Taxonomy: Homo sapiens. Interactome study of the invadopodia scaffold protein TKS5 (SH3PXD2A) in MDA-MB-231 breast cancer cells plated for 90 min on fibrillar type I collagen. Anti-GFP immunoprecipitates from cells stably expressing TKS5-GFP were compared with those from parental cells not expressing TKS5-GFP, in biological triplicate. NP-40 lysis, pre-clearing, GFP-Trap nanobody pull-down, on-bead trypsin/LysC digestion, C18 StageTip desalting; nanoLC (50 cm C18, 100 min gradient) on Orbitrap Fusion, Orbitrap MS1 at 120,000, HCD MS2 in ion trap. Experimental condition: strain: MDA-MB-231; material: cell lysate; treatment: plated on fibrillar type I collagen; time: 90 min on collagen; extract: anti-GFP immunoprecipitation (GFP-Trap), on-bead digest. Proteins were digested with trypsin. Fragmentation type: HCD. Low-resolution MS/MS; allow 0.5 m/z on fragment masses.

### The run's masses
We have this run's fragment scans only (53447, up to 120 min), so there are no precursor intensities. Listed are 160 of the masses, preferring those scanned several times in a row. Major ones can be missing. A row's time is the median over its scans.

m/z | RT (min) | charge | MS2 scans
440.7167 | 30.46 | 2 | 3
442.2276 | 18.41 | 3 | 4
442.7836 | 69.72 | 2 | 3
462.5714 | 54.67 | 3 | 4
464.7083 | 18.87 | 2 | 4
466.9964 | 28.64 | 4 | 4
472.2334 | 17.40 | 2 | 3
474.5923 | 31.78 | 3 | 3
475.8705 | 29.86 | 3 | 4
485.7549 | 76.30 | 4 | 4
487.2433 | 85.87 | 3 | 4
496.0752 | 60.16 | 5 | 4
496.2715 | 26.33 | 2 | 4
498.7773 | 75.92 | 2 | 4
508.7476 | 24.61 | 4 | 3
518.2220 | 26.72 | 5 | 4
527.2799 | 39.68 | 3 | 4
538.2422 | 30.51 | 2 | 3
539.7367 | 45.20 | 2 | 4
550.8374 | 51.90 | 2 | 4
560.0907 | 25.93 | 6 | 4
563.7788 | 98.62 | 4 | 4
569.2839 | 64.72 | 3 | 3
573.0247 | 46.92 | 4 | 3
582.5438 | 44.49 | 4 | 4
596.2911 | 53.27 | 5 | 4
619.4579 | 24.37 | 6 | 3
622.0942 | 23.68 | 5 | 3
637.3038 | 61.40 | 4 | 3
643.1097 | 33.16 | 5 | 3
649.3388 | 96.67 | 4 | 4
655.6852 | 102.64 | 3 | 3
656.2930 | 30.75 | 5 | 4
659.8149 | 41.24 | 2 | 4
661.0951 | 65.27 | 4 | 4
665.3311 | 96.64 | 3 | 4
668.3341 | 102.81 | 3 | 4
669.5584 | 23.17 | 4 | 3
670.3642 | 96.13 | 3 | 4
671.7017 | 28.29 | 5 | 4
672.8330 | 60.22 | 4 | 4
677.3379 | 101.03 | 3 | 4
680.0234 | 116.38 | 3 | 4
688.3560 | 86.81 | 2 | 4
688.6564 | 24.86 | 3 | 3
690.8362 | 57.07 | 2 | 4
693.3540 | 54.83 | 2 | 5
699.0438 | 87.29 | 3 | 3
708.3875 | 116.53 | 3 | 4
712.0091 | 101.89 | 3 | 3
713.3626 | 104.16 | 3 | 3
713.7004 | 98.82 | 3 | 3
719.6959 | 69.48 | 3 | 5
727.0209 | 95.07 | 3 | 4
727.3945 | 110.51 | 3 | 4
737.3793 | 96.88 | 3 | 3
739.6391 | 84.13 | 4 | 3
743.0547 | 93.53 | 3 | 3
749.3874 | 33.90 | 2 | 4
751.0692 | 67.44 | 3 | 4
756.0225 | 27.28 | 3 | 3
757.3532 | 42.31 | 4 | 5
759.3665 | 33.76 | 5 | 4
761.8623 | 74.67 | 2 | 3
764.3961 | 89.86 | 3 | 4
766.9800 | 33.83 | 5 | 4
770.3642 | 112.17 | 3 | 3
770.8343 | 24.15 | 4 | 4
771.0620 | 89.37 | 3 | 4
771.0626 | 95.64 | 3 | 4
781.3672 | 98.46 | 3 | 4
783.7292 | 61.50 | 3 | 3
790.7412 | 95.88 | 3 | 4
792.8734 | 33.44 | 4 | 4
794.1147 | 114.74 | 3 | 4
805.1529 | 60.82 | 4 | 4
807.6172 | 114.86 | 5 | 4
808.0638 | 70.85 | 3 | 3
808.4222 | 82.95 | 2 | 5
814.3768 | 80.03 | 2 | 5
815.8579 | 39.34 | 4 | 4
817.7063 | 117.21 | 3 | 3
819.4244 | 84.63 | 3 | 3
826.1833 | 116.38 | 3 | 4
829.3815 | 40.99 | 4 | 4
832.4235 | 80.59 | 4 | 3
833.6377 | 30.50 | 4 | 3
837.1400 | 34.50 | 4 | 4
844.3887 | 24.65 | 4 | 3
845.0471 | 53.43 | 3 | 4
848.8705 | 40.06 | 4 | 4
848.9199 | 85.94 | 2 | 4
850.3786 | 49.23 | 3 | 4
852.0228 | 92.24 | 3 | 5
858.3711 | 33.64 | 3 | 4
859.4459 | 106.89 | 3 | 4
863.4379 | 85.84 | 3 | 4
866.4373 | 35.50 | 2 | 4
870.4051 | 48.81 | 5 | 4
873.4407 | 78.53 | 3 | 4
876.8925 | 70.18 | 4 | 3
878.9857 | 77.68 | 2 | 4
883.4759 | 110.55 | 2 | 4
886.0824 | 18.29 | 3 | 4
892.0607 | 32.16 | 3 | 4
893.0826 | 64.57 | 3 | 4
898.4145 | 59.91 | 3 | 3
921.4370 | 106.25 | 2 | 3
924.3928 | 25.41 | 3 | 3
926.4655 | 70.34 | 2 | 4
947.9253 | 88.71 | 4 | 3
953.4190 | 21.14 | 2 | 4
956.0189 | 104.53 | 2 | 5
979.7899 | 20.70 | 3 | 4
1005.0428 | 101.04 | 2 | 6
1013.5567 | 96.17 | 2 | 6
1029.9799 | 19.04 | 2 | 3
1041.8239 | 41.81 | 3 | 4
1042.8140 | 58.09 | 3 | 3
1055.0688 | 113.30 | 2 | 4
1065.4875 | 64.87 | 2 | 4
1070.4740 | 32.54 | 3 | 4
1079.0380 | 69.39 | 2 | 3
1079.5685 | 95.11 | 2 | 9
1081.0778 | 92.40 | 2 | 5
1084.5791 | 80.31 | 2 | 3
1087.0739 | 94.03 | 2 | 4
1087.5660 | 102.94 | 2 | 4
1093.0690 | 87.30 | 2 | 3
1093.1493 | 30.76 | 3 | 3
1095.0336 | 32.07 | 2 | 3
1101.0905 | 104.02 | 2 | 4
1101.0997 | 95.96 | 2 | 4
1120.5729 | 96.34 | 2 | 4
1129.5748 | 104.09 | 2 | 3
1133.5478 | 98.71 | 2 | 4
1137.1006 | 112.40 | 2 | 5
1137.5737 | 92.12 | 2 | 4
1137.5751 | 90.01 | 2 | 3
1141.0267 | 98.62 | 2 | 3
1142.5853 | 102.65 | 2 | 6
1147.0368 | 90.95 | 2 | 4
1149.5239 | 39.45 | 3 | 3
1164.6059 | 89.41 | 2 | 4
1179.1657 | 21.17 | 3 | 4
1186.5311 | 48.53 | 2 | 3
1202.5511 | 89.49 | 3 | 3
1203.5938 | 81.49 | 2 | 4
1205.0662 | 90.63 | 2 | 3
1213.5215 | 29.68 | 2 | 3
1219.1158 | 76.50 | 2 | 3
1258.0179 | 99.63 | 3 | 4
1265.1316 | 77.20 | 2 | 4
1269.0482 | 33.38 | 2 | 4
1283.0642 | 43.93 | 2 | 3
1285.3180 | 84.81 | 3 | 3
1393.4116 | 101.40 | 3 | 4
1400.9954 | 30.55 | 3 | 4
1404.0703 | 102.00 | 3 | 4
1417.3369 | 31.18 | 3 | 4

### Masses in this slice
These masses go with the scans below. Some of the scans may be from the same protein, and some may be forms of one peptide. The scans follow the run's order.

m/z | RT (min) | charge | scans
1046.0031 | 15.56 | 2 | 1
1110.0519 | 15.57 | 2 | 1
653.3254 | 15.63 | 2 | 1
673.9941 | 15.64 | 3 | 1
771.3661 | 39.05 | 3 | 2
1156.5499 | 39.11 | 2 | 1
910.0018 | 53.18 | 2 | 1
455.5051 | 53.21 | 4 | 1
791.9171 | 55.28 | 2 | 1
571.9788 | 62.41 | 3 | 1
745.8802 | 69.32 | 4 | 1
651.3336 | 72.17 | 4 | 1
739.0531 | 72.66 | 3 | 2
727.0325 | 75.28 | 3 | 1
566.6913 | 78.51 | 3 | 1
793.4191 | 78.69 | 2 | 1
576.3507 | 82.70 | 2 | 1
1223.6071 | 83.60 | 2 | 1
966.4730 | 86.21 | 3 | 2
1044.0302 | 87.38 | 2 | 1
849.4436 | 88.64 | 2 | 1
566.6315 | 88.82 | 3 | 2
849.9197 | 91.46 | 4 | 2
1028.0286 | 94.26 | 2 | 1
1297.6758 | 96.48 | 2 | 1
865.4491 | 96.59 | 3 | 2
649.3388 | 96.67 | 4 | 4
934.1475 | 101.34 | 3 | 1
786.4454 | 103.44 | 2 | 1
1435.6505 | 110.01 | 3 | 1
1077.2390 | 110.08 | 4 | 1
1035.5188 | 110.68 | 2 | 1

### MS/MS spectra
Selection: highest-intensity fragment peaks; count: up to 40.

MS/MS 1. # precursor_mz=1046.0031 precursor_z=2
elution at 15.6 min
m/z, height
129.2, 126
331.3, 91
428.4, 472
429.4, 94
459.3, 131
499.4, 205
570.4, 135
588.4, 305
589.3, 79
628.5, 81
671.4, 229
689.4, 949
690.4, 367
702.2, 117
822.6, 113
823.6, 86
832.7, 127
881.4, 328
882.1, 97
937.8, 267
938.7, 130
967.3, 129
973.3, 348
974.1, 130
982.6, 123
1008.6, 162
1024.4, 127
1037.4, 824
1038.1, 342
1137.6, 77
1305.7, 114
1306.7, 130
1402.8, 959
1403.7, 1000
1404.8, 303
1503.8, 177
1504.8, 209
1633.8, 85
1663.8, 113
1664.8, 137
Peak identities: y4+ 428.4 | y5+ 499.4 | y6+ 628.5 | y8+ 822.6 | y10+ 1008.6 | y11+ 1137.6 | y13+ 1305.7 | y14+ 1402.8 | y14++ 702.2 | y15+ 1503.8 | y19++ 967.3 | b5+ 459.3 | b6+ 588.4 | b7+ 689.4 | b17+ 1663.8 | b17++ 832.7 | b20++ 973.3 | y1-H2O+ 129.2 | b6-H2O+ 570.4 | b7-H2O+ 671.4 | b4+ or y3+ 331.3 | y17++ or b18++ 881.4 | p-H2O++ 1037.4 | y4+ 13C 429.4 | b6+ 13C 589.3 | b7+ 13C 690.4 | y14+ 13C 1403.7 | b17+ 13C 1664.8
Putative peptide: ASGDKETPPAEGEGHEAPIAK, probability 99%

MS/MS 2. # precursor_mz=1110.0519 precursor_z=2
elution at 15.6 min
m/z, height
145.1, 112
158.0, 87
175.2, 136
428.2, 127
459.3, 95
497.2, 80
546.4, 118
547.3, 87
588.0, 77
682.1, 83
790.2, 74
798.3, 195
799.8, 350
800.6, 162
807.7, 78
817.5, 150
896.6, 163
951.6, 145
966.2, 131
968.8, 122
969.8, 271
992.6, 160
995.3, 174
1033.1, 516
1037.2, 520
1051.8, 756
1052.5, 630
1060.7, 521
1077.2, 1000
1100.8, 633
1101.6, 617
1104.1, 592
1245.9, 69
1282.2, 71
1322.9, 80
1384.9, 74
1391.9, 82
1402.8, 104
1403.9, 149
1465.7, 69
Relative to scan 1, the neutral mass is about 128.10 Da heavier. The peaks in common include that scan's y4+ and y14+. Shifted by that mass: that scan's b7+ to 817.5 (b8+ here).
Peak identities: y4+ 428.2 | y9+ 951.6 | y14+ 1402.8 | b5+ 459.3 | b8+ 817.5 | y14-H2O+ 1384.9 | b20-H2O++ 992.6 | b9-H2O+ or b18++ 896.6 | b21++ or y21-H2O++ 1037.2 | p-H2O++ 1100.8
Putative peptide: KASGDKETPPAEGEGHEAPIAK, probability 60%

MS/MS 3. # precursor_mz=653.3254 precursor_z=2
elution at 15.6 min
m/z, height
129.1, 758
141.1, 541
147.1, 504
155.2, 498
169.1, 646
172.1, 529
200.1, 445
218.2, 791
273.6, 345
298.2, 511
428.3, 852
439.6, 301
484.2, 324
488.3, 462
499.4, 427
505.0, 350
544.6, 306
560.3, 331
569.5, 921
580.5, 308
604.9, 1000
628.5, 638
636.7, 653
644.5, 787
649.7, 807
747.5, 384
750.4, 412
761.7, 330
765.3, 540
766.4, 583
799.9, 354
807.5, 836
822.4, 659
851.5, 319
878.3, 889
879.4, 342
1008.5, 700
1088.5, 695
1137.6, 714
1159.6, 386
Compared with scan 1, the neutral mass is about 785.36 Da lighter. Shared peaks include that scan's y4+, y5+, y6+, y8+, y10+ and y11+. Shifted by that mass: that scan's b17+ to 878.3 (b9+ here).
Peak identities: y1+ 147.1 | y2+ 218.2 | y4+ 428.3 | y5+ 499.4 | y6+ 628.5 | y7+ 765.3 | y8+ 822.4 | y10+ 1008.5 | y10++ 505.0 | y11+ 1137.6 | y11++ 569.5 | y12++ 604.9 | b2+ 169.1 | b3+ 298.2 | b5+ 484.2 | b9+ 878.3 | b11+ 1088.5 | b12+ 1159.6 | y1-H2O+ 129.1 | y2-H2O+ 200.1 | a2+ 141.1 | p-H2O++ 644.5 | b9+ 13C 879.4
Putative peptide: PAEGEGHEAPIAK, probability 99%

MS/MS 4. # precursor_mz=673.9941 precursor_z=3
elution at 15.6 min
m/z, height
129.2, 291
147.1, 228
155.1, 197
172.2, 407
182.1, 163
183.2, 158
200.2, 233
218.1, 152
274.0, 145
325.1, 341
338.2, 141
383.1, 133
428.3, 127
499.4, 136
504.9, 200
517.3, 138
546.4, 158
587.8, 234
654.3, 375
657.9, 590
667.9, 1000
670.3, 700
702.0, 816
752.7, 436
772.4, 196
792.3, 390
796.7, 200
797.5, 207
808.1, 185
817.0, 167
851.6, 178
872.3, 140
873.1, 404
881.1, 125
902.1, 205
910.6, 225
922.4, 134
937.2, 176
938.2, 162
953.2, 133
Relative to scan 1, this peptide measures about 71.03 Da lighter. The peaks in common include scan 1's y4+, y5+ and y14++. Shifted by that mass: scan 1's b6+ to 517.3 (b5+ here).
Peak identities: y1+ 147.1 | y2+ 218.1 | y4+ 428.3 | y5+ 499.4 | y7++ 383.1 | y10++ 504.9 | y14++ 702.0 | y15++ 752.7 | y16++ 817.0 | y17++ 881.1 | y17+++ 587.8 | b5+ 517.3 | b16++ 796.7 | b18++ 902.1 | y1-H2O+ 129.2 | y2-H2O+ 200.2 | y16-H2O++ 808.1 | p-H2O+++ 667.9
Putative peptide: SGDKETPPAEGEGHEAPIAK, probability 99%

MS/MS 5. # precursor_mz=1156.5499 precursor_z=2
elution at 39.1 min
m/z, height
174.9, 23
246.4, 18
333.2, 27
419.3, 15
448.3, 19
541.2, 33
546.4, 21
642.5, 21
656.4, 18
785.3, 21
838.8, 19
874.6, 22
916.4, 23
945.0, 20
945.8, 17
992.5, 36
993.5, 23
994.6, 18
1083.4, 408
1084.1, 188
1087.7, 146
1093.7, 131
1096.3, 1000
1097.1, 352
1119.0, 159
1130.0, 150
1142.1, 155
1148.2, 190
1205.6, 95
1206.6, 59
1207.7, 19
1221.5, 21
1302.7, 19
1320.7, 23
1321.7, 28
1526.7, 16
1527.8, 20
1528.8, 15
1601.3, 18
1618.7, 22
Peak identities: y5+ 541.2 | y6+ 656.4 | y7+ 785.3 | y11+ 1221.5 | y12+ 1320.7 | y17++ 945.0 | b10+ 1205.6 | b13+ 1527.8 | y19++ or b19++ 1083.4 | b10+ 13C 1206.6 | b13+ 13C 1528.8
Putative peptide: FFEARPEDVNPPKEDYGSSK, probability 90%

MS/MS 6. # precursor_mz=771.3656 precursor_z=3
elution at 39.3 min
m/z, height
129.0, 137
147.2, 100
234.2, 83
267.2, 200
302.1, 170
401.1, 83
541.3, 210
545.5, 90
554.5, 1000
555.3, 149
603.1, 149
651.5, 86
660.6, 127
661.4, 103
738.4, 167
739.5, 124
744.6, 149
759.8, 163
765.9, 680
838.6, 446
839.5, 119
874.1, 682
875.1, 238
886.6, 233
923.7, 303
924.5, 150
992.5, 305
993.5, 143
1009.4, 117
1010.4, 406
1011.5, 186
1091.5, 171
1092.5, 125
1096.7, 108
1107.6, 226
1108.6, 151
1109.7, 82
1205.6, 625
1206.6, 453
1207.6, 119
Peak identities: y1+ 147.2 | y2+ 234.2 | y5+ 541.3 | y9+ 1010.4 | y10+ 1107.6 | y10++ 554.5 | y12++ 660.6 | y18++ 1009.4 | b8+ 992.5 | b9+ 1091.5 | b10+ 1205.6 | b15++ 886.6 | y1-H2O+ 129.0 | a2+ 267.2 | y9+ 13C 1011.5 | b9+ 13C 1092.5 | y10+ 13C 1108.6 | b10+ 13C 1206.6
Putative peptide: FFEARPEDVNPPKEDYGSSK, probability 90%

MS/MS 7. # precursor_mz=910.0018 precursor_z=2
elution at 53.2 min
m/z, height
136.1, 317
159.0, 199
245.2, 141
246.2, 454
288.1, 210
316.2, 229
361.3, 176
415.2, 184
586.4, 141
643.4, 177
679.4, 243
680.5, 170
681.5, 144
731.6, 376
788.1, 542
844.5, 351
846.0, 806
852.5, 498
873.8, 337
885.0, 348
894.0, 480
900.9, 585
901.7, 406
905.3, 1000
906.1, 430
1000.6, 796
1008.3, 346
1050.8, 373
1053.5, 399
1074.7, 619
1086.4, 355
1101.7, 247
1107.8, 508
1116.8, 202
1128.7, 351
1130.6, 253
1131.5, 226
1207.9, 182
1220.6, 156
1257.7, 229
Peak identities: y7+ 844.5 | y9+ 1000.6 | y10+ 1128.7 | y11+ 1257.7 | y13++ 731.6 | y14++ 788.1 | y15++ 852.5 | b2+ 245.2 | b4+ 415.2 | p-H2O++ 900.9
Putative peptide: DEIGFEKGVTVEVIRK, probability 99%

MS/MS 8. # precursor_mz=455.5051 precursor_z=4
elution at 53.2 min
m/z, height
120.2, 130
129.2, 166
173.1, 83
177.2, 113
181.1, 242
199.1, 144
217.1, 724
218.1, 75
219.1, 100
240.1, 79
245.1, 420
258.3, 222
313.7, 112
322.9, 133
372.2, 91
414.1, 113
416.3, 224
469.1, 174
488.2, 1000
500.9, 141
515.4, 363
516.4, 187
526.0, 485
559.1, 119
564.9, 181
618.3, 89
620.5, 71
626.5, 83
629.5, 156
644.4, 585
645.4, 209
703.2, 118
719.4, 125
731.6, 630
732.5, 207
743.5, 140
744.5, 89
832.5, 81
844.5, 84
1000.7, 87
Same neutral mass as scan 7, in a different charge state and at about the same time. The peaks in common include scan 7's b2+, y7+, y9+ and y13++.
Peak identities: y3+ 416.3 | y4+ 515.4 | y4++ 258.3 | y5+ 644.4 | y5++ 322.9 | y6+ 743.5 | y7+ 844.5 | y9+ 1000.7 | y9++ 500.9 | y10++ 564.9 | y11++ 629.5 | y12++ 703.2 | y12+++ 469.1 | y13++ 731.6 | y14+++ 526.0 | b2+ 245.1 | y1-H2O+ 129.2 | y5-H2O+ 626.5 | y11-H2O++ 620.5 | a2+ 217.1 | b9++ or y13+++ 488.2 | imm. F 120.2 | y5+ 13C 645.4
Putative peptide: DEIGFEKGVTVEVIRK, probability 99%

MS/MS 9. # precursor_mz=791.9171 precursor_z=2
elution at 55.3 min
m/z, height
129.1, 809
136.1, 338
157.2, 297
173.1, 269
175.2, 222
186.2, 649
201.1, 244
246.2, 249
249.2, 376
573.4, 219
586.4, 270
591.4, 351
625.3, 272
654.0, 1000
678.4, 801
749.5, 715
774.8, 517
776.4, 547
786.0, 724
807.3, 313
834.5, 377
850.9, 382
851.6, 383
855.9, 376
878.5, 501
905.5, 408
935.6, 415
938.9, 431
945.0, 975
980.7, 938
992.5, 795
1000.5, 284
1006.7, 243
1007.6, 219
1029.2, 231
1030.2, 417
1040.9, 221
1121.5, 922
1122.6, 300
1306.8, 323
Peak identities: y6+ 678.4 | y7+ 749.5 | y8+ 935.6 | y9+ 992.5 | y10+ 1121.5 | y11++ 625.3 | y12+ 1306.8 | y12++ 654.0 | b5+ 591.4 | b7+ 834.5 | b8+ 905.5 | y1-H2O+ 129.1 | b5-H2O+ 573.4 | a2+ 249.2 | y10+ 13C 1122.6
Putative peptide: YLGKEGWAPASYLK, probability 99%

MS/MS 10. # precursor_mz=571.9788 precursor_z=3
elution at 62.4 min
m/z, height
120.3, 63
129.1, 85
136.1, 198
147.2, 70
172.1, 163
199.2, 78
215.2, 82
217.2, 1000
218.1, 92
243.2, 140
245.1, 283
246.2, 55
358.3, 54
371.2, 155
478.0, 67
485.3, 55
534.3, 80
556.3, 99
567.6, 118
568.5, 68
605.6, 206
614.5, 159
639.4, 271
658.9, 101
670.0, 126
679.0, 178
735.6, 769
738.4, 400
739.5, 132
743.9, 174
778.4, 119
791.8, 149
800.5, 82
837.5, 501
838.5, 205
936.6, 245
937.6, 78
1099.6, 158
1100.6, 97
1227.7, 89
Peak identities: y1+ 147.2 | y5+ 639.4 | y6+ 738.4 | y7+ 837.5 | y8+ 936.6 | y9+ 1099.6 | y10+ 1227.7 | y10++ 614.5 | y11++ 679.0 | y12++ 735.6 | y13++ 791.8 | b2+ 245.1 | b3+ 358.3 | b6+ 778.4 | y1-H2O+ 129.1 | y4-H2O+ 534.3 | y11-H2O++ 670.0 | a2+ 217.2 | imm. Y 136.1 | y6+ 13C 739.5 | y7+ 13C 838.5 | y8+ 13C 937.6 | y9+ 13C 1100.6
Putative peptide: MILEQYVVVSNYKK, probability 99%

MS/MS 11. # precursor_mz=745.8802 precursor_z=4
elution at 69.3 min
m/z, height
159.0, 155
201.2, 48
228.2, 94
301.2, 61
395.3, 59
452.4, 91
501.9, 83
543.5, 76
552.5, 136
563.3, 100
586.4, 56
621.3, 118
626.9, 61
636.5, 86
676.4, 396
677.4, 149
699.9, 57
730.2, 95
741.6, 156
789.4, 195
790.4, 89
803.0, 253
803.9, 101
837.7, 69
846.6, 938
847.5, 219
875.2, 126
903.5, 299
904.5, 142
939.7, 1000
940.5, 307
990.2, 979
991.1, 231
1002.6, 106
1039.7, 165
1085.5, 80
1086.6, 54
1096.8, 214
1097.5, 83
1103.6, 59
Peak identities: y13++ 803.0 | y14++ 846.6 | y15++ 939.7 | y15+++ 626.9 | y16++ 990.2 | y17++ 1039.7 | y18++ 1096.8 | b2+ 301.2 | b4+ 563.3 | b5+ 676.4 | b6+ 789.4 | b6++ 395.3 | b7+ 903.5 | b7++ 452.4 | b8+ 1002.6 | b8++ 501.9 | b9+ 1103.6 | b9++ 552.5 | b9-H2O+ 1085.5 | b15-H2O++ 875.2 | p-H2O++++ 741.6 | imm. W 159.0 | b5+ 13C 677.4 | b6+ 13C 790.4 | b7+ 13C 904.5
Putative peptide: HYVYIINVTWSDSTSQTIYRRYSK, probability 90%

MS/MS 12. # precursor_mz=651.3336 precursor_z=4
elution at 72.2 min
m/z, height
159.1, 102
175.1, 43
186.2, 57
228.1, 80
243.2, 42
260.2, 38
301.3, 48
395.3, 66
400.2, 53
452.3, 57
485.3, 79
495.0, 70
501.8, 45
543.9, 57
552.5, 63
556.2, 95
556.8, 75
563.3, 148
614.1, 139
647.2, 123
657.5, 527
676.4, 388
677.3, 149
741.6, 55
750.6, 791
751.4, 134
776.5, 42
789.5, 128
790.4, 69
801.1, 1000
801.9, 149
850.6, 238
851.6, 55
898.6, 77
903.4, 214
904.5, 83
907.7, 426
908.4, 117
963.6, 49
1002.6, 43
Against scan 11, this peptide measures about 378.19 Da lighter. The peaks in common include that scan's b5+, b6+, b6++, b7+, b7++, b8+, b8++ and b9++. Moved by the same mass, divided by the ion's charge: scan 11's y13++ to 614.1 (y10++ here), y14++ to 657.5 (y11++ here), y15++ to 750.6 (y12++ here), y16++ to 801.1 (y13++ here), y17++ to 850.6 (y14++ here).
Peak identities: y1+ 175.1 | y9++ 556.2 | y10++ 614.1 | y11++ 657.5 | y12++ 750.6 | y13++ 801.1 | y14++ 850.6 | y15++ 907.7 | b2+ 301.3 | b3+ 400.2 | b4+ 563.3 | b5+ 676.4 | b6+ 789.5 | b6++ 395.3 | b7+ 903.4 | b7++ 452.3 | b8+ 1002.6 | b8++ 501.8 | b9++ 552.5 | y15-H2O++ 898.6 | p-H2O++++ 647.2 | imm. W 159.1 | b5+ 13C 677.3 | b6+ 13C 790.4 | b7+ 13C 904.5
Putative peptide: HYVYIINVTWSDSTSQTIYRR, probability 99%

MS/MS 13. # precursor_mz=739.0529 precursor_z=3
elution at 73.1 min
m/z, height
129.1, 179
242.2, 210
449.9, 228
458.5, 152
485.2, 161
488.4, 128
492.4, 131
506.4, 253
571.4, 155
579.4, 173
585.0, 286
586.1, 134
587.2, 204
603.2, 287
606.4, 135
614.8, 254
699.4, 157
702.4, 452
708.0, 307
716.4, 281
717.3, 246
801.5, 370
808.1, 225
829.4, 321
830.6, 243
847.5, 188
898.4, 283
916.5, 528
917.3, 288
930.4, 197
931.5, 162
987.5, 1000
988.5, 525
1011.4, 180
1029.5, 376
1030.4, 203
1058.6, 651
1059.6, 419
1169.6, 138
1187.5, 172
Peak identities: y4+ 488.4 | y5+ 603.2 | y6+ 702.4 | y7+ 801.5 | y8+ 930.4 | y9+ 987.5 | y10+ 1058.6 | b5+ 587.2 | b6+ 716.4 | b7+ 829.4 | b8+ 916.5 | b9+ 1029.5 | b10++ 579.4 | b11++ 614.8 | b13++ 708.0 | y11-NH3+ 1169.6 | y11-H2O++ 585.0 | b8-H2O+ 898.4 | y1-H2O+ or b2++ 129.1 | b8+ 13C 917.3 | y9+ 13C 988.5 | b9+ 13C 1030.4 | y10+ 13C 1059.6
Putative peptide: KQENSELSLQAGEVVDVIEK, probability 99%

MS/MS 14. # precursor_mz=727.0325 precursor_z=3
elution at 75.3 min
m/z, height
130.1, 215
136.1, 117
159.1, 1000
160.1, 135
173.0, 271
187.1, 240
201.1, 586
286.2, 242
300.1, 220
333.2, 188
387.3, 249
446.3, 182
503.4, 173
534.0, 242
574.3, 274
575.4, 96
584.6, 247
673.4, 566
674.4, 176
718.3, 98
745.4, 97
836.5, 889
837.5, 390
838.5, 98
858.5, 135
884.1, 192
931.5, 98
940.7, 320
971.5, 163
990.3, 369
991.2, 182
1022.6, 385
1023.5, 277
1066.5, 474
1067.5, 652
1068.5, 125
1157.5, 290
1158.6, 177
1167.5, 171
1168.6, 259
Peak identities: y3+ 333.2 | y4+ 446.3 | y5+ 574.3 | y6+ 673.4 | y7+ 836.5 | y8+ 1022.6 | y15++ 884.1 | y16++ 940.7 | y17++ 990.3 | b2+ 201.1 | b3+ 300.1 | b10+ 971.5 | b11+ 1157.5 | y1-NH3+ 130.1 | y16-H2O++ 931.5 | b15-H2O++ 858.5 | a2+ 173.0 | imm. Y 136.1 | imm. W 159.1 | y5+ 13C 575.4 | y6+ 13C 674.4 | y7+ 13C 837.5 | y8+ 13C 1023.5 | b11+ 13C 1158.6
Putative peptide: AEVIDKNSGGWWYVQIGEK, probability 99%

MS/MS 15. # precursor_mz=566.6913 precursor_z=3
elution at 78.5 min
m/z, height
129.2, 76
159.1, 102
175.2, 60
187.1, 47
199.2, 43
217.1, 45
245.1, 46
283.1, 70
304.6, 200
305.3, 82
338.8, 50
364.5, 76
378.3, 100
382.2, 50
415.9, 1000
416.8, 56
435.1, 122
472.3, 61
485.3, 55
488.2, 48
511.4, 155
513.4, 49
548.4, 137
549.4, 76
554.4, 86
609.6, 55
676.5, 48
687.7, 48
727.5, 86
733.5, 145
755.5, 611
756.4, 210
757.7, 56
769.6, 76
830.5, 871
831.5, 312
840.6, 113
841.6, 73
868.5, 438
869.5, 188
Peak identities: y1+ 175.2 | y4+ 548.4 | y5+ 676.5 | y5++ 338.8 | y6+ 733.5 | y7+ 830.5 | y7++ 415.9 | b4+ 511.4 | b5++ 304.6 | b6+ 755.5 | b6++ 378.3 | b7+ 868.5 | a6+ 727.5 | b7++ or y3+ 435.1 | b6+ 13C 756.4 | y7+ 13C 831.5 | b7+ 13C 869.5
Putative peptide: QRIIPFLPGKILFR, probability 99%

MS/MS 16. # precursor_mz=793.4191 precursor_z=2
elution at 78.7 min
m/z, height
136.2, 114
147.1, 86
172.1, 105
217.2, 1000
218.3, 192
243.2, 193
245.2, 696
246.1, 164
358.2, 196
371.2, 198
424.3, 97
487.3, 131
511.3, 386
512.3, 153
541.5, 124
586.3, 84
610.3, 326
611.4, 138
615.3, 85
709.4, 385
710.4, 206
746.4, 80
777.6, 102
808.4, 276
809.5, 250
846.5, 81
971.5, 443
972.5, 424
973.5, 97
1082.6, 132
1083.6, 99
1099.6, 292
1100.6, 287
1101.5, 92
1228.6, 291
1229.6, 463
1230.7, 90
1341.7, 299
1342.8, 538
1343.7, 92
Relative to scan 10, this peptide measures about 128.09 Da lighter. The peaks in common include scan 10's b2+, b3+ and y1+. Moved by the same mass: scan 10's y5+ to 511.3 (y4+ here), y6+ to 610.3 (y5+ here), y7+ to 709.4 (y6+ here), y8+ to 808.4 (y7+ here), y9+ to 971.5 (y8+ here).
Peak identities: y1+ 147.1 | y3+ 424.3 | y4+ 511.3 | y5+ 610.3 | y6+ 709.4 | y7+ 808.4 | y8+ 971.5 | y9+ 1099.6 | y10+ 1228.6 | y11+ 1341.7 | b2+ 245.2 | b3+ 358.2 | b4+ 487.3 | b5+ 615.3 | y9-NH3+ 1082.6 | y9-H2O++ 541.5 | a2+ 217.2 | imm. Y 136.2 | y4+ 13C 512.3 | y5+ 13C 611.4 | y6+ 13C 710.4 | y9-NH3+ 13C 1083.6
Putative peptide: MILEQYVVVSNYK, probability 99%

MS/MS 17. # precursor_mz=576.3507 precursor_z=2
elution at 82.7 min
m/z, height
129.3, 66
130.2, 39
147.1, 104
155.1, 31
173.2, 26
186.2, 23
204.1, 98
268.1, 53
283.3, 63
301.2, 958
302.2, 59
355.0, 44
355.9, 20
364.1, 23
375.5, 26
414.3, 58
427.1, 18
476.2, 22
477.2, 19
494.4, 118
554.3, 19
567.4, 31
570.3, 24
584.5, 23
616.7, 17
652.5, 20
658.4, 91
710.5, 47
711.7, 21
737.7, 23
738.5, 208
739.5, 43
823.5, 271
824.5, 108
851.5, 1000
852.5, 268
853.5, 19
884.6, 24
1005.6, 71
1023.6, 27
Peak identities: y1+ 147.1 | y2+ 204.1 | y3+ 301.2 | y4+ 414.3 | y6+ 658.4 | y8+ 884.6 | b2+ 268.1 | b4+ 494.4 | b6+ 738.5 | b7+ 851.5 | b9+ 1005.6 | y2-H2O+ 186.2 | y3-H2O+ 283.3 | y9-NH3+ 1023.6 | b3-NH3+ 364.1 | b4-H2O+ 476.2 | a6+ 710.5 | a7+ 823.5 | p-H2O++ 567.4 | b6+ 13C 739.5 | b7+ 13C 852.5
Putative peptide: [Gln->pyro-Glu]-QRIIPFLPGK, probability 99%

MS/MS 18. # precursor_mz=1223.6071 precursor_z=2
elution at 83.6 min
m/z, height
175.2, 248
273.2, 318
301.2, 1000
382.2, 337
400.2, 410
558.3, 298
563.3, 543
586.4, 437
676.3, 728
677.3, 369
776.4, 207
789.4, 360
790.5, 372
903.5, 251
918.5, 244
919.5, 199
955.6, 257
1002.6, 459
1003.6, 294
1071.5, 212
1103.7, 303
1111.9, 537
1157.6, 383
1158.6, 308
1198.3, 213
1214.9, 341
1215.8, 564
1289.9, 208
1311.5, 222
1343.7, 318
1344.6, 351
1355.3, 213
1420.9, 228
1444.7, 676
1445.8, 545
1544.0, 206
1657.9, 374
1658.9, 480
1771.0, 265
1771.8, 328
Against scan 12, this peptide measures about 156.11 Da lighter. Recurring here: that scan's b2+, b3+, b4+, b5+, b6+, b7+, b8+ and y1+.
Peak identities: y1+ 175.2 | y8+ 955.6 | y10+ 1157.6 | y11+ 1343.7 | y12+ 1444.7 | y14+ 1657.9 | y15+ 1771.0 | b2+ 301.2 | b3+ 400.2 | b4+ 563.3 | b5+ 676.3 | b6+ 789.4 | b7+ 903.5 | b8+ 1002.6 | b9+ 1103.7 | b3-H2O+ 382.2 | a2+ 273.2 | p-H2O++ 1214.9 | b5+ 13C 677.3 | b8+ 13C 1003.6 | y10+ 13C 1158.6 | y12+ 13C 1445.8 | y14+ 13C 1658.9 | y15+ 13C 1771.8
Putative peptide: HYVYIINVTWSDSTSQTIYR, probability 99%

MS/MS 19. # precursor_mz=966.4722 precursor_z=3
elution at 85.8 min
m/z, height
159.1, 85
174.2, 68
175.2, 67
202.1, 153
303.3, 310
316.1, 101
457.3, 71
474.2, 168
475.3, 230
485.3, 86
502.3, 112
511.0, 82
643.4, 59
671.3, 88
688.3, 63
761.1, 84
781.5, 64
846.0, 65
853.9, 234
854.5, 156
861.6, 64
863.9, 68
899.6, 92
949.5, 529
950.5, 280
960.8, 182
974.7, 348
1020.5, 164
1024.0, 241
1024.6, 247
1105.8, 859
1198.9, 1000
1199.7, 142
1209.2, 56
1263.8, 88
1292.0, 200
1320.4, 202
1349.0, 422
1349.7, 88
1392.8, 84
Peak identities: y1+ 175.2 | y2+ 303.3 | y6+ 781.5 | y8+ 949.5 | y8++ 475.3 | y9+ 1020.5 | y9++ 511.0 | y11+ 1263.8 | y12+ 1392.8 | y13++ 761.1 | y15++ 853.9 | y17++ 974.7 | y19++ 1105.8 | y20++ 1198.9 | y21++ 1292.0 | y21+++ 861.6 | y22++ 1320.4 | y23++ 1349.0 | y23+++ 899.6 | b2+ 202.1 | b4+ 316.1 | b5+ 502.3 | b6+ 688.3 | b5-NH3+ 485.3 | b6-NH3+ 671.3 | a2+ 174.2 | a5+ 474.2 | a12+ 1349.7 | p-H2O+++ 960.8 | imm. W 159.1
Putative peptide: NSGGWWYVQIGEKEGWAPASYIDKR, probability 99%

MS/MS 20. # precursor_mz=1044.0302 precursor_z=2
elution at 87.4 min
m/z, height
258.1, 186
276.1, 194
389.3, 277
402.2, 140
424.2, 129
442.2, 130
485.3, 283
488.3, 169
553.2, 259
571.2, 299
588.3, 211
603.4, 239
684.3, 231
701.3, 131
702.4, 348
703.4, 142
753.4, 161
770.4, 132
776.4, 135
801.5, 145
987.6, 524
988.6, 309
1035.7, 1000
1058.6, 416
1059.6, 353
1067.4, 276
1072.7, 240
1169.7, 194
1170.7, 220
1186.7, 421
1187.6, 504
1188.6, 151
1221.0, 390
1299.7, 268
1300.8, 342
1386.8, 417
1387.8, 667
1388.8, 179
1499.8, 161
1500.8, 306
Against scan 13, the neutral mass is about 128.09 Da lighter. The peaks in common include that scan's y4+, y5+, y6+, y7+, y9+ and y10+. Shifted by that mass: that scan's b6+ to 588.3 (b5+ here), b7+ to 701.3 (b6+ here).
Peak identities: y2+ 276.1 | y3+ 389.3 | y4+ 488.3 | y5+ 603.4 | y6+ 702.4 | y7+ 801.5 | y9+ 987.6 | y10+ 1058.6 | y11+ 1186.7 | y12+ 1299.7 | y13+ 1386.8 | y14+ 1499.8 | b2+ 258.1 | b5+ 588.3 | b6+ 701.3 | y9-H2O++ 485.3 | y11-NH3+ 1169.7 | b4-NH3+ 442.2 | b5-NH3+ 571.2 | b6-NH3+ 684.3 | b7-H2O+ 770.4 | y6+ 13C 703.4 | y9+ 13C 988.6 | y10+ 13C 1059.6
Putative peptide: QENSELSLQAGEVVDVIEK, probability 99%

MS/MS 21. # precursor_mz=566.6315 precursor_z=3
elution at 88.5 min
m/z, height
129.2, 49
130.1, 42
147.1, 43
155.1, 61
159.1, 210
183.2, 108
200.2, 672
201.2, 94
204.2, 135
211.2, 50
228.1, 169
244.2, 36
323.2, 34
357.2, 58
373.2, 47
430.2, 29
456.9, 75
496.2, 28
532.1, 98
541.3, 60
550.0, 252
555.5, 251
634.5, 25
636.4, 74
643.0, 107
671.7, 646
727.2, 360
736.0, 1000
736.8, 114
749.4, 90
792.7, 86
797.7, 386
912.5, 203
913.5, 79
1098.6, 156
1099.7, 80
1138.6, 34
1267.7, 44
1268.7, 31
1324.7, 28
Peak identities: y1+ 147.1 | y2+ 204.2 | y5+ 636.4 | y6+ 749.4 | y7+ 912.5 | y7++ 456.9 | y8+ 1098.6 | y8++ 550.0 | y9++ 643.0 | y10++ 671.7 | y11++ 736.0 | y12++ 792.7 | b2+ 228.1 | b3+ 357.2 | b8++ 532.1 | y1-H2O+ 129.2 | y9-NH3+ 1267.7 | y10-NH3+ 1324.7 | y11-H2O++ 727.2 | b2-NH3+ 211.2 | a2+ 200.2 | imm. W 159.1 | y7+ 13C 913.5 | y8+ 13C 1099.7 | y9-NH3+ 13C 1268.7
Putative peptide: NLEGWWYIRYLGK, probability 99%

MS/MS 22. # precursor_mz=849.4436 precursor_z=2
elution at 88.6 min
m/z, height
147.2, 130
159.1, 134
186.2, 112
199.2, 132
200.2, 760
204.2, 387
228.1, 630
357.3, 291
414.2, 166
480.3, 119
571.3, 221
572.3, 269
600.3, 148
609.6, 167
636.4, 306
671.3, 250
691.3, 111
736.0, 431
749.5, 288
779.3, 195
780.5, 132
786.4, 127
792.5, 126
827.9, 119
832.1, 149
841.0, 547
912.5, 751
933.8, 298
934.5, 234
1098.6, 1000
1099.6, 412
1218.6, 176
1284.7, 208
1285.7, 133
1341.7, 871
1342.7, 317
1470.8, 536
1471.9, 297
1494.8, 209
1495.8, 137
Same neutral mass as scan 21, in a different charge state and at about the same time. Recurring here: scan 21's y2+, y5+, y6+, y7+, y8+, y10++, y11++ and y12++.
Peak identities: y1+ 147.2 | y2+ 204.2 | y4+ 480.3 | y5+ 636.4 | y6+ 749.5 | y7+ 912.5 | y8+ 1098.6 | y9+ 1284.7 | y10+ 1341.7 | y10++ 671.3 | y11+ 1470.8 | y11++ 736.0 | y12++ 792.5 | b2+ 228.1 | b3+ 357.3 | b4+ 414.2 | b5+ 600.3 | b6+ 786.4 | b9+ 1218.6 | b10++ 691.3 | b11+ 1494.8 | y2-H2O+ 186.2 | a2+ 200.2 | a5+ 572.3 | imm. W 159.1 | y8+ 13C 1099.6 | y9+ 13C 1285.7 | y10+ 13C 1342.7 | y11+ 13C 1471.9 | b11+ 13C 1495.8
Putative peptide: NLEGWWYIRYLGK, probability 99%

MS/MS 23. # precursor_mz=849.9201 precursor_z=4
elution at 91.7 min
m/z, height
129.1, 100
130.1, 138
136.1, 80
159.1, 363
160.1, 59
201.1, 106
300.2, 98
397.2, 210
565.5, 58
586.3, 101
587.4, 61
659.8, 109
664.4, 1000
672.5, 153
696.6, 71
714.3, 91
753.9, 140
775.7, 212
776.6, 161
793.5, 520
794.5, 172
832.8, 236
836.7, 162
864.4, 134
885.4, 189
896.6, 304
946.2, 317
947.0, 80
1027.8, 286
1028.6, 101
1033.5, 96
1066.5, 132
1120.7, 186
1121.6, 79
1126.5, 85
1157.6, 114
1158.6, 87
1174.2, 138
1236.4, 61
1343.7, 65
Compared with scan 14, this peptide measures about 1217.58 Da heavier. The peaks in common include scan 14's b2+, b3+ and b11+.
Peak identities: y6+ 696.6 | y7+ 793.5 | y7++ 397.2 | y8+ 864.4 | y11+ 1236.4 | y15++ 832.8 | y16++ 896.6 | y17++ 946.2 | y18++ 1027.8 | y19++ 1120.7 | y28+++ 1066.5 | b2+ 201.1 | b3+ 300.2 | b11+ 1157.6 | b12+ 1343.7 | b12++ 672.5 | b13++ 753.9 | b21++ 1174.2 | y1-H2O+ 129.1 | y1-NH3+ 130.1 | y9-NH3+ or y27+++ 1033.5 | imm. Y 136.1 | imm. W 159.1 | y7+ 13C 794.5 | b11+ 13C 1158.6
Putative peptide: AEVIDKNSGGWWYVQIGEKEGWAPASYIDK, probability 90%

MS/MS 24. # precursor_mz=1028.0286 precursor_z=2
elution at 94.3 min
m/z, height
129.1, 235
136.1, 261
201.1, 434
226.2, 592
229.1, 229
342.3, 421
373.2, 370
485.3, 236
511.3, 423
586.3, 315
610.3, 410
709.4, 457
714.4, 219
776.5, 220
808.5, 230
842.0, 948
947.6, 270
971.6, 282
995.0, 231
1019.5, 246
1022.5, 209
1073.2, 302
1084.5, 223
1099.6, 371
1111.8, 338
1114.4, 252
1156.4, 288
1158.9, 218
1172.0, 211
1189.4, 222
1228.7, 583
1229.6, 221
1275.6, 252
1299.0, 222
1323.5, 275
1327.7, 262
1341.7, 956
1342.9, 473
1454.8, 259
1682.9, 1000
Against scan 16, the neutral mass is about 469.22 Da heavier. Shared peaks include scan 16's y4+, y5+, y6+, y7+, y8+, y9+, y10+ and y11+. Shifted by that mass: that scan's b2+ to 714.4 (b7+ here), b5+ to 1084.5 (b10+ here).
Peak identities: y4+ 511.3 | y5+ 610.3 | y6+ 709.4 | y7+ 808.5 | y8+ 971.6 | y9+ 1099.6 | y10+ 1228.7 | y11+ 1341.7 | y12+ 1454.8 | y14+ 1682.9 | y14++ 842.0 | b4+ 373.2 | b7+ 714.4 | b10+ 1084.5 | y1-H2O+ 129.1 | b3-H2O+ 226.2 | imm. Y 136.1 | y11+ 13C 1342.9
Putative peptide: ATAEPMILEQYVVVSNYK, probability 99%

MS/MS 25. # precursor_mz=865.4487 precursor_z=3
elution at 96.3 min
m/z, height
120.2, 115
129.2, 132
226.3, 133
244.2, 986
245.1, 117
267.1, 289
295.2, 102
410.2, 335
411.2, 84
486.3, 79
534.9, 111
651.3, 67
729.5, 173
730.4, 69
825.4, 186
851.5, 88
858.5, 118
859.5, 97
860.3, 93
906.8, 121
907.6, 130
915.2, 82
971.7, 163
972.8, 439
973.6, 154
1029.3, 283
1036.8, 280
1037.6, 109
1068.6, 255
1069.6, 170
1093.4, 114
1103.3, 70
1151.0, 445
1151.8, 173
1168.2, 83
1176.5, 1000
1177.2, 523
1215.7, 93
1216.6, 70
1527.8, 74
Peak identities: y2+ 244.2 | y7+ 729.5 | y8+ 858.5 | y9+ 971.7 | y9++ 486.3 | y10+ 1068.6 | y10++ 534.9 | y11+ 1215.7 | y16++ 906.8 | y17++ 972.8 | y18++ 1036.8 | y19++ 1093.4 | y20++ 1151.0 | b2+ 295.2 | b3+ 410.2 | b5+ 651.3 | b20++ 1176.5 | y1-H2O+ 129.2 | y2-H2O+ 226.3 | a2+ 267.1 | b3+ 13C 411.2 | y7+ 13C 730.4 | y10+ 13C 1069.6 | y11+ 13C 1216.6
Putative peptide: FFDLQMQLLDKFPIEGGQKDPK, probability 99%

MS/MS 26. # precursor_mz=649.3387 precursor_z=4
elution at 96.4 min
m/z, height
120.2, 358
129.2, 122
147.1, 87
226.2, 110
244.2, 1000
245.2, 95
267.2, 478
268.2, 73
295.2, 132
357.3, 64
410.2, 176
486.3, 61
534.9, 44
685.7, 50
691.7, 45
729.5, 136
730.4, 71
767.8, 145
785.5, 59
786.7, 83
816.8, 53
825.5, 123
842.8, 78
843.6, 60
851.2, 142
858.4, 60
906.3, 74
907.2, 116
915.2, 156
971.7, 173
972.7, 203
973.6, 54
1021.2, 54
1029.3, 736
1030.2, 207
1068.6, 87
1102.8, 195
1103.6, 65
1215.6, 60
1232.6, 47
The same neutral mass as scan 25, at another charge and at about the same time. Shared peaks include that scan's y7+, y8+, y9+, y9++, y10+, y10++, y16++ and y17++.
Peak identities: y1+ 147.1 | y2+ 244.2 | y7+ 729.5 | y8+ 858.4 | y9+ 971.7 | y9++ 486.3 | y10+ 1068.6 | y10++ 534.9 | y14++ 786.7 | y16++ 907.2 | y17++ 972.7 | y18+++ 691.7 | y20+++ 767.8 | b2+ 295.2 | b3+ 410.2 | y1-H2O+ 129.2 | y2-H2O+ 226.2 | a2+ 267.2 | imm. F 120.2
Putative peptide: FFDLQMQLLDKFPIEGGQKDPK, probability 99%

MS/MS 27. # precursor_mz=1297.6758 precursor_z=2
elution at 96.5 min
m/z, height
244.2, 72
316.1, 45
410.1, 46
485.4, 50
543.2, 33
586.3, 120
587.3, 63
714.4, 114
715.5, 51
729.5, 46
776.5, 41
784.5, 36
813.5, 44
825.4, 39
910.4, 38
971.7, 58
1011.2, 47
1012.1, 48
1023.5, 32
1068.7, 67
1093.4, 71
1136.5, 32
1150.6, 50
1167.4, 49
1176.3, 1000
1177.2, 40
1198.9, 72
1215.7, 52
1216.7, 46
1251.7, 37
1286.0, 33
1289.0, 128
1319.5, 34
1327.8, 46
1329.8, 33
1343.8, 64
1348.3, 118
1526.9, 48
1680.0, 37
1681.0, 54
Same neutral mass as scan 26, in a different charge state and at about the same time. The peaks in common include that scan's b3+, y2+, y7+, y9+ and y10+.
Peak identities: y2+ 244.2 | y7+ 729.5 | y9+ 971.7 | y10+ 1068.7 | y11+ 1215.7 | y12+ 1343.8 | y20++ 1150.6 | b3+ 410.1 | b7+ 910.4 | b8+ 1023.5 | b9+ 1136.5 | b10+ 1251.7 | b12+ 1526.9 | b20++ 1176.3 | p-H2O++ 1289.0 | y11+ 13C 1216.7
Putative peptide: FFDLQMQLLDKFPIEGGQKDPK, probability 99%

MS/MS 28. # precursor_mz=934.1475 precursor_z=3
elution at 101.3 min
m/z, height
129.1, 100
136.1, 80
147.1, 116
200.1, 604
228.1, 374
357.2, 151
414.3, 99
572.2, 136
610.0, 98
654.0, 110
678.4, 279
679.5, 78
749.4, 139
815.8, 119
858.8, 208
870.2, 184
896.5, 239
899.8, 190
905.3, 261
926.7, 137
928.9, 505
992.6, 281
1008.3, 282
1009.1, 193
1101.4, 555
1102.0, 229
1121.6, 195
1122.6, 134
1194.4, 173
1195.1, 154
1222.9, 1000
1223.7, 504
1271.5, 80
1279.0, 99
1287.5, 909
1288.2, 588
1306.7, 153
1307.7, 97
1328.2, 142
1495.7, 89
Compared with scan 21, this peptide measures about 1102.55 Da heavier. Shared peaks include that scan's b2+, b3+ and y1+. Shifted by that mass, divided by the ion's charge: that scan's y2+ to 1306.7 (y12+ here), y7++ to 1008.3 (y17++ here), y8++ to 1101.4 (y18++ here), y9++ to 1194.4 (y19++ here), y10++ to 1222.9 (y20++ here).
Peak identities: y1+ 147.1 | y6+ 678.4 | y7+ 749.4 | y9+ 992.6 | y10+ 1121.6 | y12+ 1306.7 | y12++ 654.0 | y15++ 870.2 | y16++ 926.7 | y17++ 1008.3 | y18++ 1101.4 | y19++ 1194.4 | y20++ 1222.9 | y20+++ 815.8 | y21++ 1287.5 | y21+++ 858.8 | b2+ 228.1 | b3+ 357.2 | b4+ 414.3 | b9++ 610.0 | b14++ 905.3 | b21++ 1271.5 | y1-H2O+ 129.1 | a2+ 200.1 | a5+ 572.2 | b18-NH3++ or b18-H2O++ 1102.0 | imm. Y 136.1 | y6+ 13C 679.5 | y10+ 13C 1122.6 | y12+ 13C 1307.7
Putative peptide: NLEGWWYIRYLGKEGWAPASYLK, probability 99%

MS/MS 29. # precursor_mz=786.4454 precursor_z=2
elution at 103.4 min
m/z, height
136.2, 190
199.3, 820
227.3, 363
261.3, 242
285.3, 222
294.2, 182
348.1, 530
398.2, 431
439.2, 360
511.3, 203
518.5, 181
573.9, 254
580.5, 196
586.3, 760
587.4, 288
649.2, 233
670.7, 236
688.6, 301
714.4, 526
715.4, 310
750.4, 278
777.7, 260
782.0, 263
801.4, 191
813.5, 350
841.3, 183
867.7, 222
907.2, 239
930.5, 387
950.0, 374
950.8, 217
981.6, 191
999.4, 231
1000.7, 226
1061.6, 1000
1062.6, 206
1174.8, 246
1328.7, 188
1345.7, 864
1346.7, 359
Peak identities: y2+ 261.3 | y6+ 688.6 | y7+ 801.4 | y8+ 930.5 | y9+ 1061.6 | y10+ 1174.8 | y12+ 1345.7 | b2+ 227.3 | b4+ 398.2 | b5+ 511.3 | y12-NH3+ 1328.7 | b8-NH3+ 867.7 | a2+ 199.3 | p-H2O++ 777.7 | y9+ 13C 1062.6 | y12+ 13C 1346.7
Putative peptide: IIGNIMEISNLLNK, probability 99%

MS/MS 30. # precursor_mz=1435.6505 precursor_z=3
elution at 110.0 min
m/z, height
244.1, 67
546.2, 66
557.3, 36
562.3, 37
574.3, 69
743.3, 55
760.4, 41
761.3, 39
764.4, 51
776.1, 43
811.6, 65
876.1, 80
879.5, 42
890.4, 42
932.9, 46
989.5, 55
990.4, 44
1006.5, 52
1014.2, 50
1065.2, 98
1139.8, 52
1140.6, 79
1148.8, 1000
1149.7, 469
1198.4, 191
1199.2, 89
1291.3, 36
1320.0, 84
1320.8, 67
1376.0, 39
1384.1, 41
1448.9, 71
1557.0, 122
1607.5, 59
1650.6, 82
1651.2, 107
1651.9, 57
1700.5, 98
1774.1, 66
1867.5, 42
Peak identities: y5+ 562.3 | y7+ 764.4 | y8+ 879.5 | y14++ 776.1 | y15++ 811.6 | y16++ 876.1 | y18++ 1014.2 | y21++ 1148.8 | y22++ 1198.4 | y23++ 1291.3 | y24++ 1320.0 | y25++ 1384.1 | b2+ 244.1 | b5+ 574.3 | b6+ 760.4 | b8+ 1006.5 | b5-NH3+ 557.3 | b6-NH3+ 743.3 | b7-NH3+ 890.4 | b8-NH3+ 989.5 | a5+ 546.2 | y30++ or b14-NH3+ 1650.6 | b8-NH3+ 13C 990.4
Putative peptide: NESGWWFVSTSEEQGWVPATYLEAQNGTRDDSDINTSK, probability 90%

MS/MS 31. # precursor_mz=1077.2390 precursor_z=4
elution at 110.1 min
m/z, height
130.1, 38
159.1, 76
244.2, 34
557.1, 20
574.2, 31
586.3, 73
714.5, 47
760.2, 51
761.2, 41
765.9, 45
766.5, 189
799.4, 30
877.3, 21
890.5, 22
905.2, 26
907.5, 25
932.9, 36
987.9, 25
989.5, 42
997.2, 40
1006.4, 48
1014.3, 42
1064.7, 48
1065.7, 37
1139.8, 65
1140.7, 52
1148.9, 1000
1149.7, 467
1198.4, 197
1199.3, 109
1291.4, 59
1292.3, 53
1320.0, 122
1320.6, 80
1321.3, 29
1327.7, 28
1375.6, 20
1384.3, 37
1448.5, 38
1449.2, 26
Peak identities: y19++ 1064.7 | y21++ 1148.9 | y21+++ 766.5 | y22++ 1198.4 | y26++ 1448.5 | b2+ 244.2 | b5+ 574.2 | b6+ 760.2 | b7+ 907.5 | b8+ 1006.4 | y1-NH3+ 130.1 | b5-NH3+ 557.1 | b8-NH3+ 989.5 | y24++ or y35-H2O+++ 1320.0 | imm. W 159.1
Putative peptide: NESGWWFVSTSEEQGWVPATYLEAQNGTRDDSDINTSK as its M+1 isotope, probability 40%; or NESGWWFVSTSEEQGWVPATYLEAQN[Deamidated]GTRDDSDINTSK, probability 35%; or NESGWWFVSTSEEQGWVPATYLEAQNGTRDDSDIN[Deamidated]TSK, probability 5%; or NESGWWFVSTSEEQGWVPATYLEAQ[Deamidated]NGTRDDSDINTSK, probability 5%

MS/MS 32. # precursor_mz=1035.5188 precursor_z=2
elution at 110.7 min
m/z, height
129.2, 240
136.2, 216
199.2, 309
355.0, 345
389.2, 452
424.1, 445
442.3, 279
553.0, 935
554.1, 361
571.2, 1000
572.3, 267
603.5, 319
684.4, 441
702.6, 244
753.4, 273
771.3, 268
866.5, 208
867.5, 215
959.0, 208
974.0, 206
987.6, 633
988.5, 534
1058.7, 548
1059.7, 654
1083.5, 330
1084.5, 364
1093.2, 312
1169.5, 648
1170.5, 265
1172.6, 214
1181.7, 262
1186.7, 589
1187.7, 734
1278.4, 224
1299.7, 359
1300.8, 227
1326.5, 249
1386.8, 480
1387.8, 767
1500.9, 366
Compared with scan 20, the neutral mass is about 17.02 Da lighter. Recurring here: that scan's y3+, y5+, y6+, y9+, y10+, y11+, y12+ and y13+. Shifted by that mass: that scan's b5+ to 571.2, b6+ to 684.4.
Peak identities: y3+ 389.2 | y5+ 603.5 | y6+ 702.6 | y9+ 987.6 | y10+ 1058.7 | y11+ 1186.7 | y12+ 1299.7 | y13+ 1386.8 | b4+ 442.3 | b5+ 571.2 | b6+ 684.4 | b7+ 771.3 | b10+ 1083.5 | y1-H2O+ 129.2 | b4-H2O+ 424.1 | b7-H2O+ 753.4 | b8-H2O+ 866.5 | b8-NH3+ 867.5 | b5+ 13C 572.3 | y12+ 13C 1300.8
Putative peptide: [Gln->pyro-Glu]-QENSELSLQAGEVVDVIEK, probability 99%

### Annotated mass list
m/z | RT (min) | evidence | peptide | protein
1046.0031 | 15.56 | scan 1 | ASGDKETPPAEGEGHEAPIAK | SH3PXD2A
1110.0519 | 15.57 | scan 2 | KASGDKETPPAEGEGHEAPIAK (uncertain) | SH3PXD2A, if the peptide is right
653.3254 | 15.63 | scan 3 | PAEGEGHEAPIAK | SH3PXD2A
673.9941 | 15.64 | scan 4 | SGDKETPPAEGEGHEAPIAK | SH3PXD2A
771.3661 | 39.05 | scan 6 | FFEARPEDVNPPKEDYGSSK | SH3PXD2A
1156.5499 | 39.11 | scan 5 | FFEARPEDVNPPKEDYGSSK | SH3PXD2A
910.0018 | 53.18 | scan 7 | DEIGFEKGVTVEVIRK | SH3PXD2A
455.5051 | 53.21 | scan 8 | DEIGFEKGVTVEVIRK | SH3PXD2A
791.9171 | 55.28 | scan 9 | YLGKEGWAPASYLK | SH3PXD2A
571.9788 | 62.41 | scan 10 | MILEQYVVVSNYKK | SH3PXD2A
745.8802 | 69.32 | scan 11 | HYVYIINVTWSDSTSQTIYRRYSK | SH3PXD2A
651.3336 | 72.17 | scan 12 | HYVYIINVTWSDSTSQTIYRR | SH3PXD2A
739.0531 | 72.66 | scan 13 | KQENSELSLQAGEVVDVIEK | SH3PXD2A
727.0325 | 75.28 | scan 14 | AEVIDKNSGGWWYVQIGEK | SH3PXD2A
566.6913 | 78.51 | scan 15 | QRIIPFLPGKILFR | SH3PXD2A (or a close relative)
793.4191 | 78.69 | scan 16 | MILEQYVVVSNYK | SH3PXD2A
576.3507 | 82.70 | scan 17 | [Gln->pyro-Glu]-QRIIPFLPGK | SH3PXD2A (or a close relative)
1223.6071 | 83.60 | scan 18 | HYVYIINVTWSDSTSQTIYR | SH3PXD2A
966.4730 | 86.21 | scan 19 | NSGGWWYVQIGEKEGWAPASYIDKR | SH3PXD2A
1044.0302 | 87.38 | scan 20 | QENSELSLQAGEVVDVIEK | SH3PXD2A
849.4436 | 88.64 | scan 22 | NLEGWWYIRYLGK | SH3PXD2A
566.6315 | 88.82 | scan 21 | NLEGWWYIRYLGK | SH3PXD2A
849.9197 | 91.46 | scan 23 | AEVIDKNSGGWWYVQIGEKEGWAPASYIDK | SH3PXD2A
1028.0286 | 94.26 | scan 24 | ATAEPMILEQYVVVSNYK | SH3PXD2A
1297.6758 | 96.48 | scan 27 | FFDLQMQLLDKFPIEGGQKDPK | SH3PXD2A
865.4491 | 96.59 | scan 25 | FFDLQMQLLDKFPIEGGQKDPK | SH3PXD2A
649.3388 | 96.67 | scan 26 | FFDLQMQLLDKFPIEGGQKDPK | SH3PXD2A
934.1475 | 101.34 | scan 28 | NLEGWWYIRYLGKEGWAPASYLK | SH3PXD2A
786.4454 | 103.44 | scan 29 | IIGNIMEISNLLNK | SH3PXD2A
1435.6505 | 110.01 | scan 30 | NESGWWFVSTSEEQGWVPATYLEAQNGTRDDSDINTSK | SH3PXD2A
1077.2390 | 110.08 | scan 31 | NESGWWFVSTSEEQGWVPATYLEAQNGTRDDSDINTSK as its M+1 isotope (modification uncertain) | SH3PXD2A
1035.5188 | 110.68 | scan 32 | [Gln->pyro-Glu]-QENSELSLQAGEVVDVIEK | SH3PXD2A

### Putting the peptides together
- Scans 1, 3, 4, 5, 6, 7, 8, 9, 10, 11, 12, 13, 14, 15, 16, 17, 18, 19, 20, 21, 22, 23, 24, 25, 26, 27, 28, 29, 30, 31 and 32: 24 peptides of SH3 and PX domain-containing protein 2A (SH3PXD2A, Q5TCZ1). These scans cover residues 23-82, 120-139, 161-236, 283-321, 340-353, 355-375 and 475-505 of its 1133 residues. 2 of the peptides could also come from a close relative. Scan 2 may belong here too.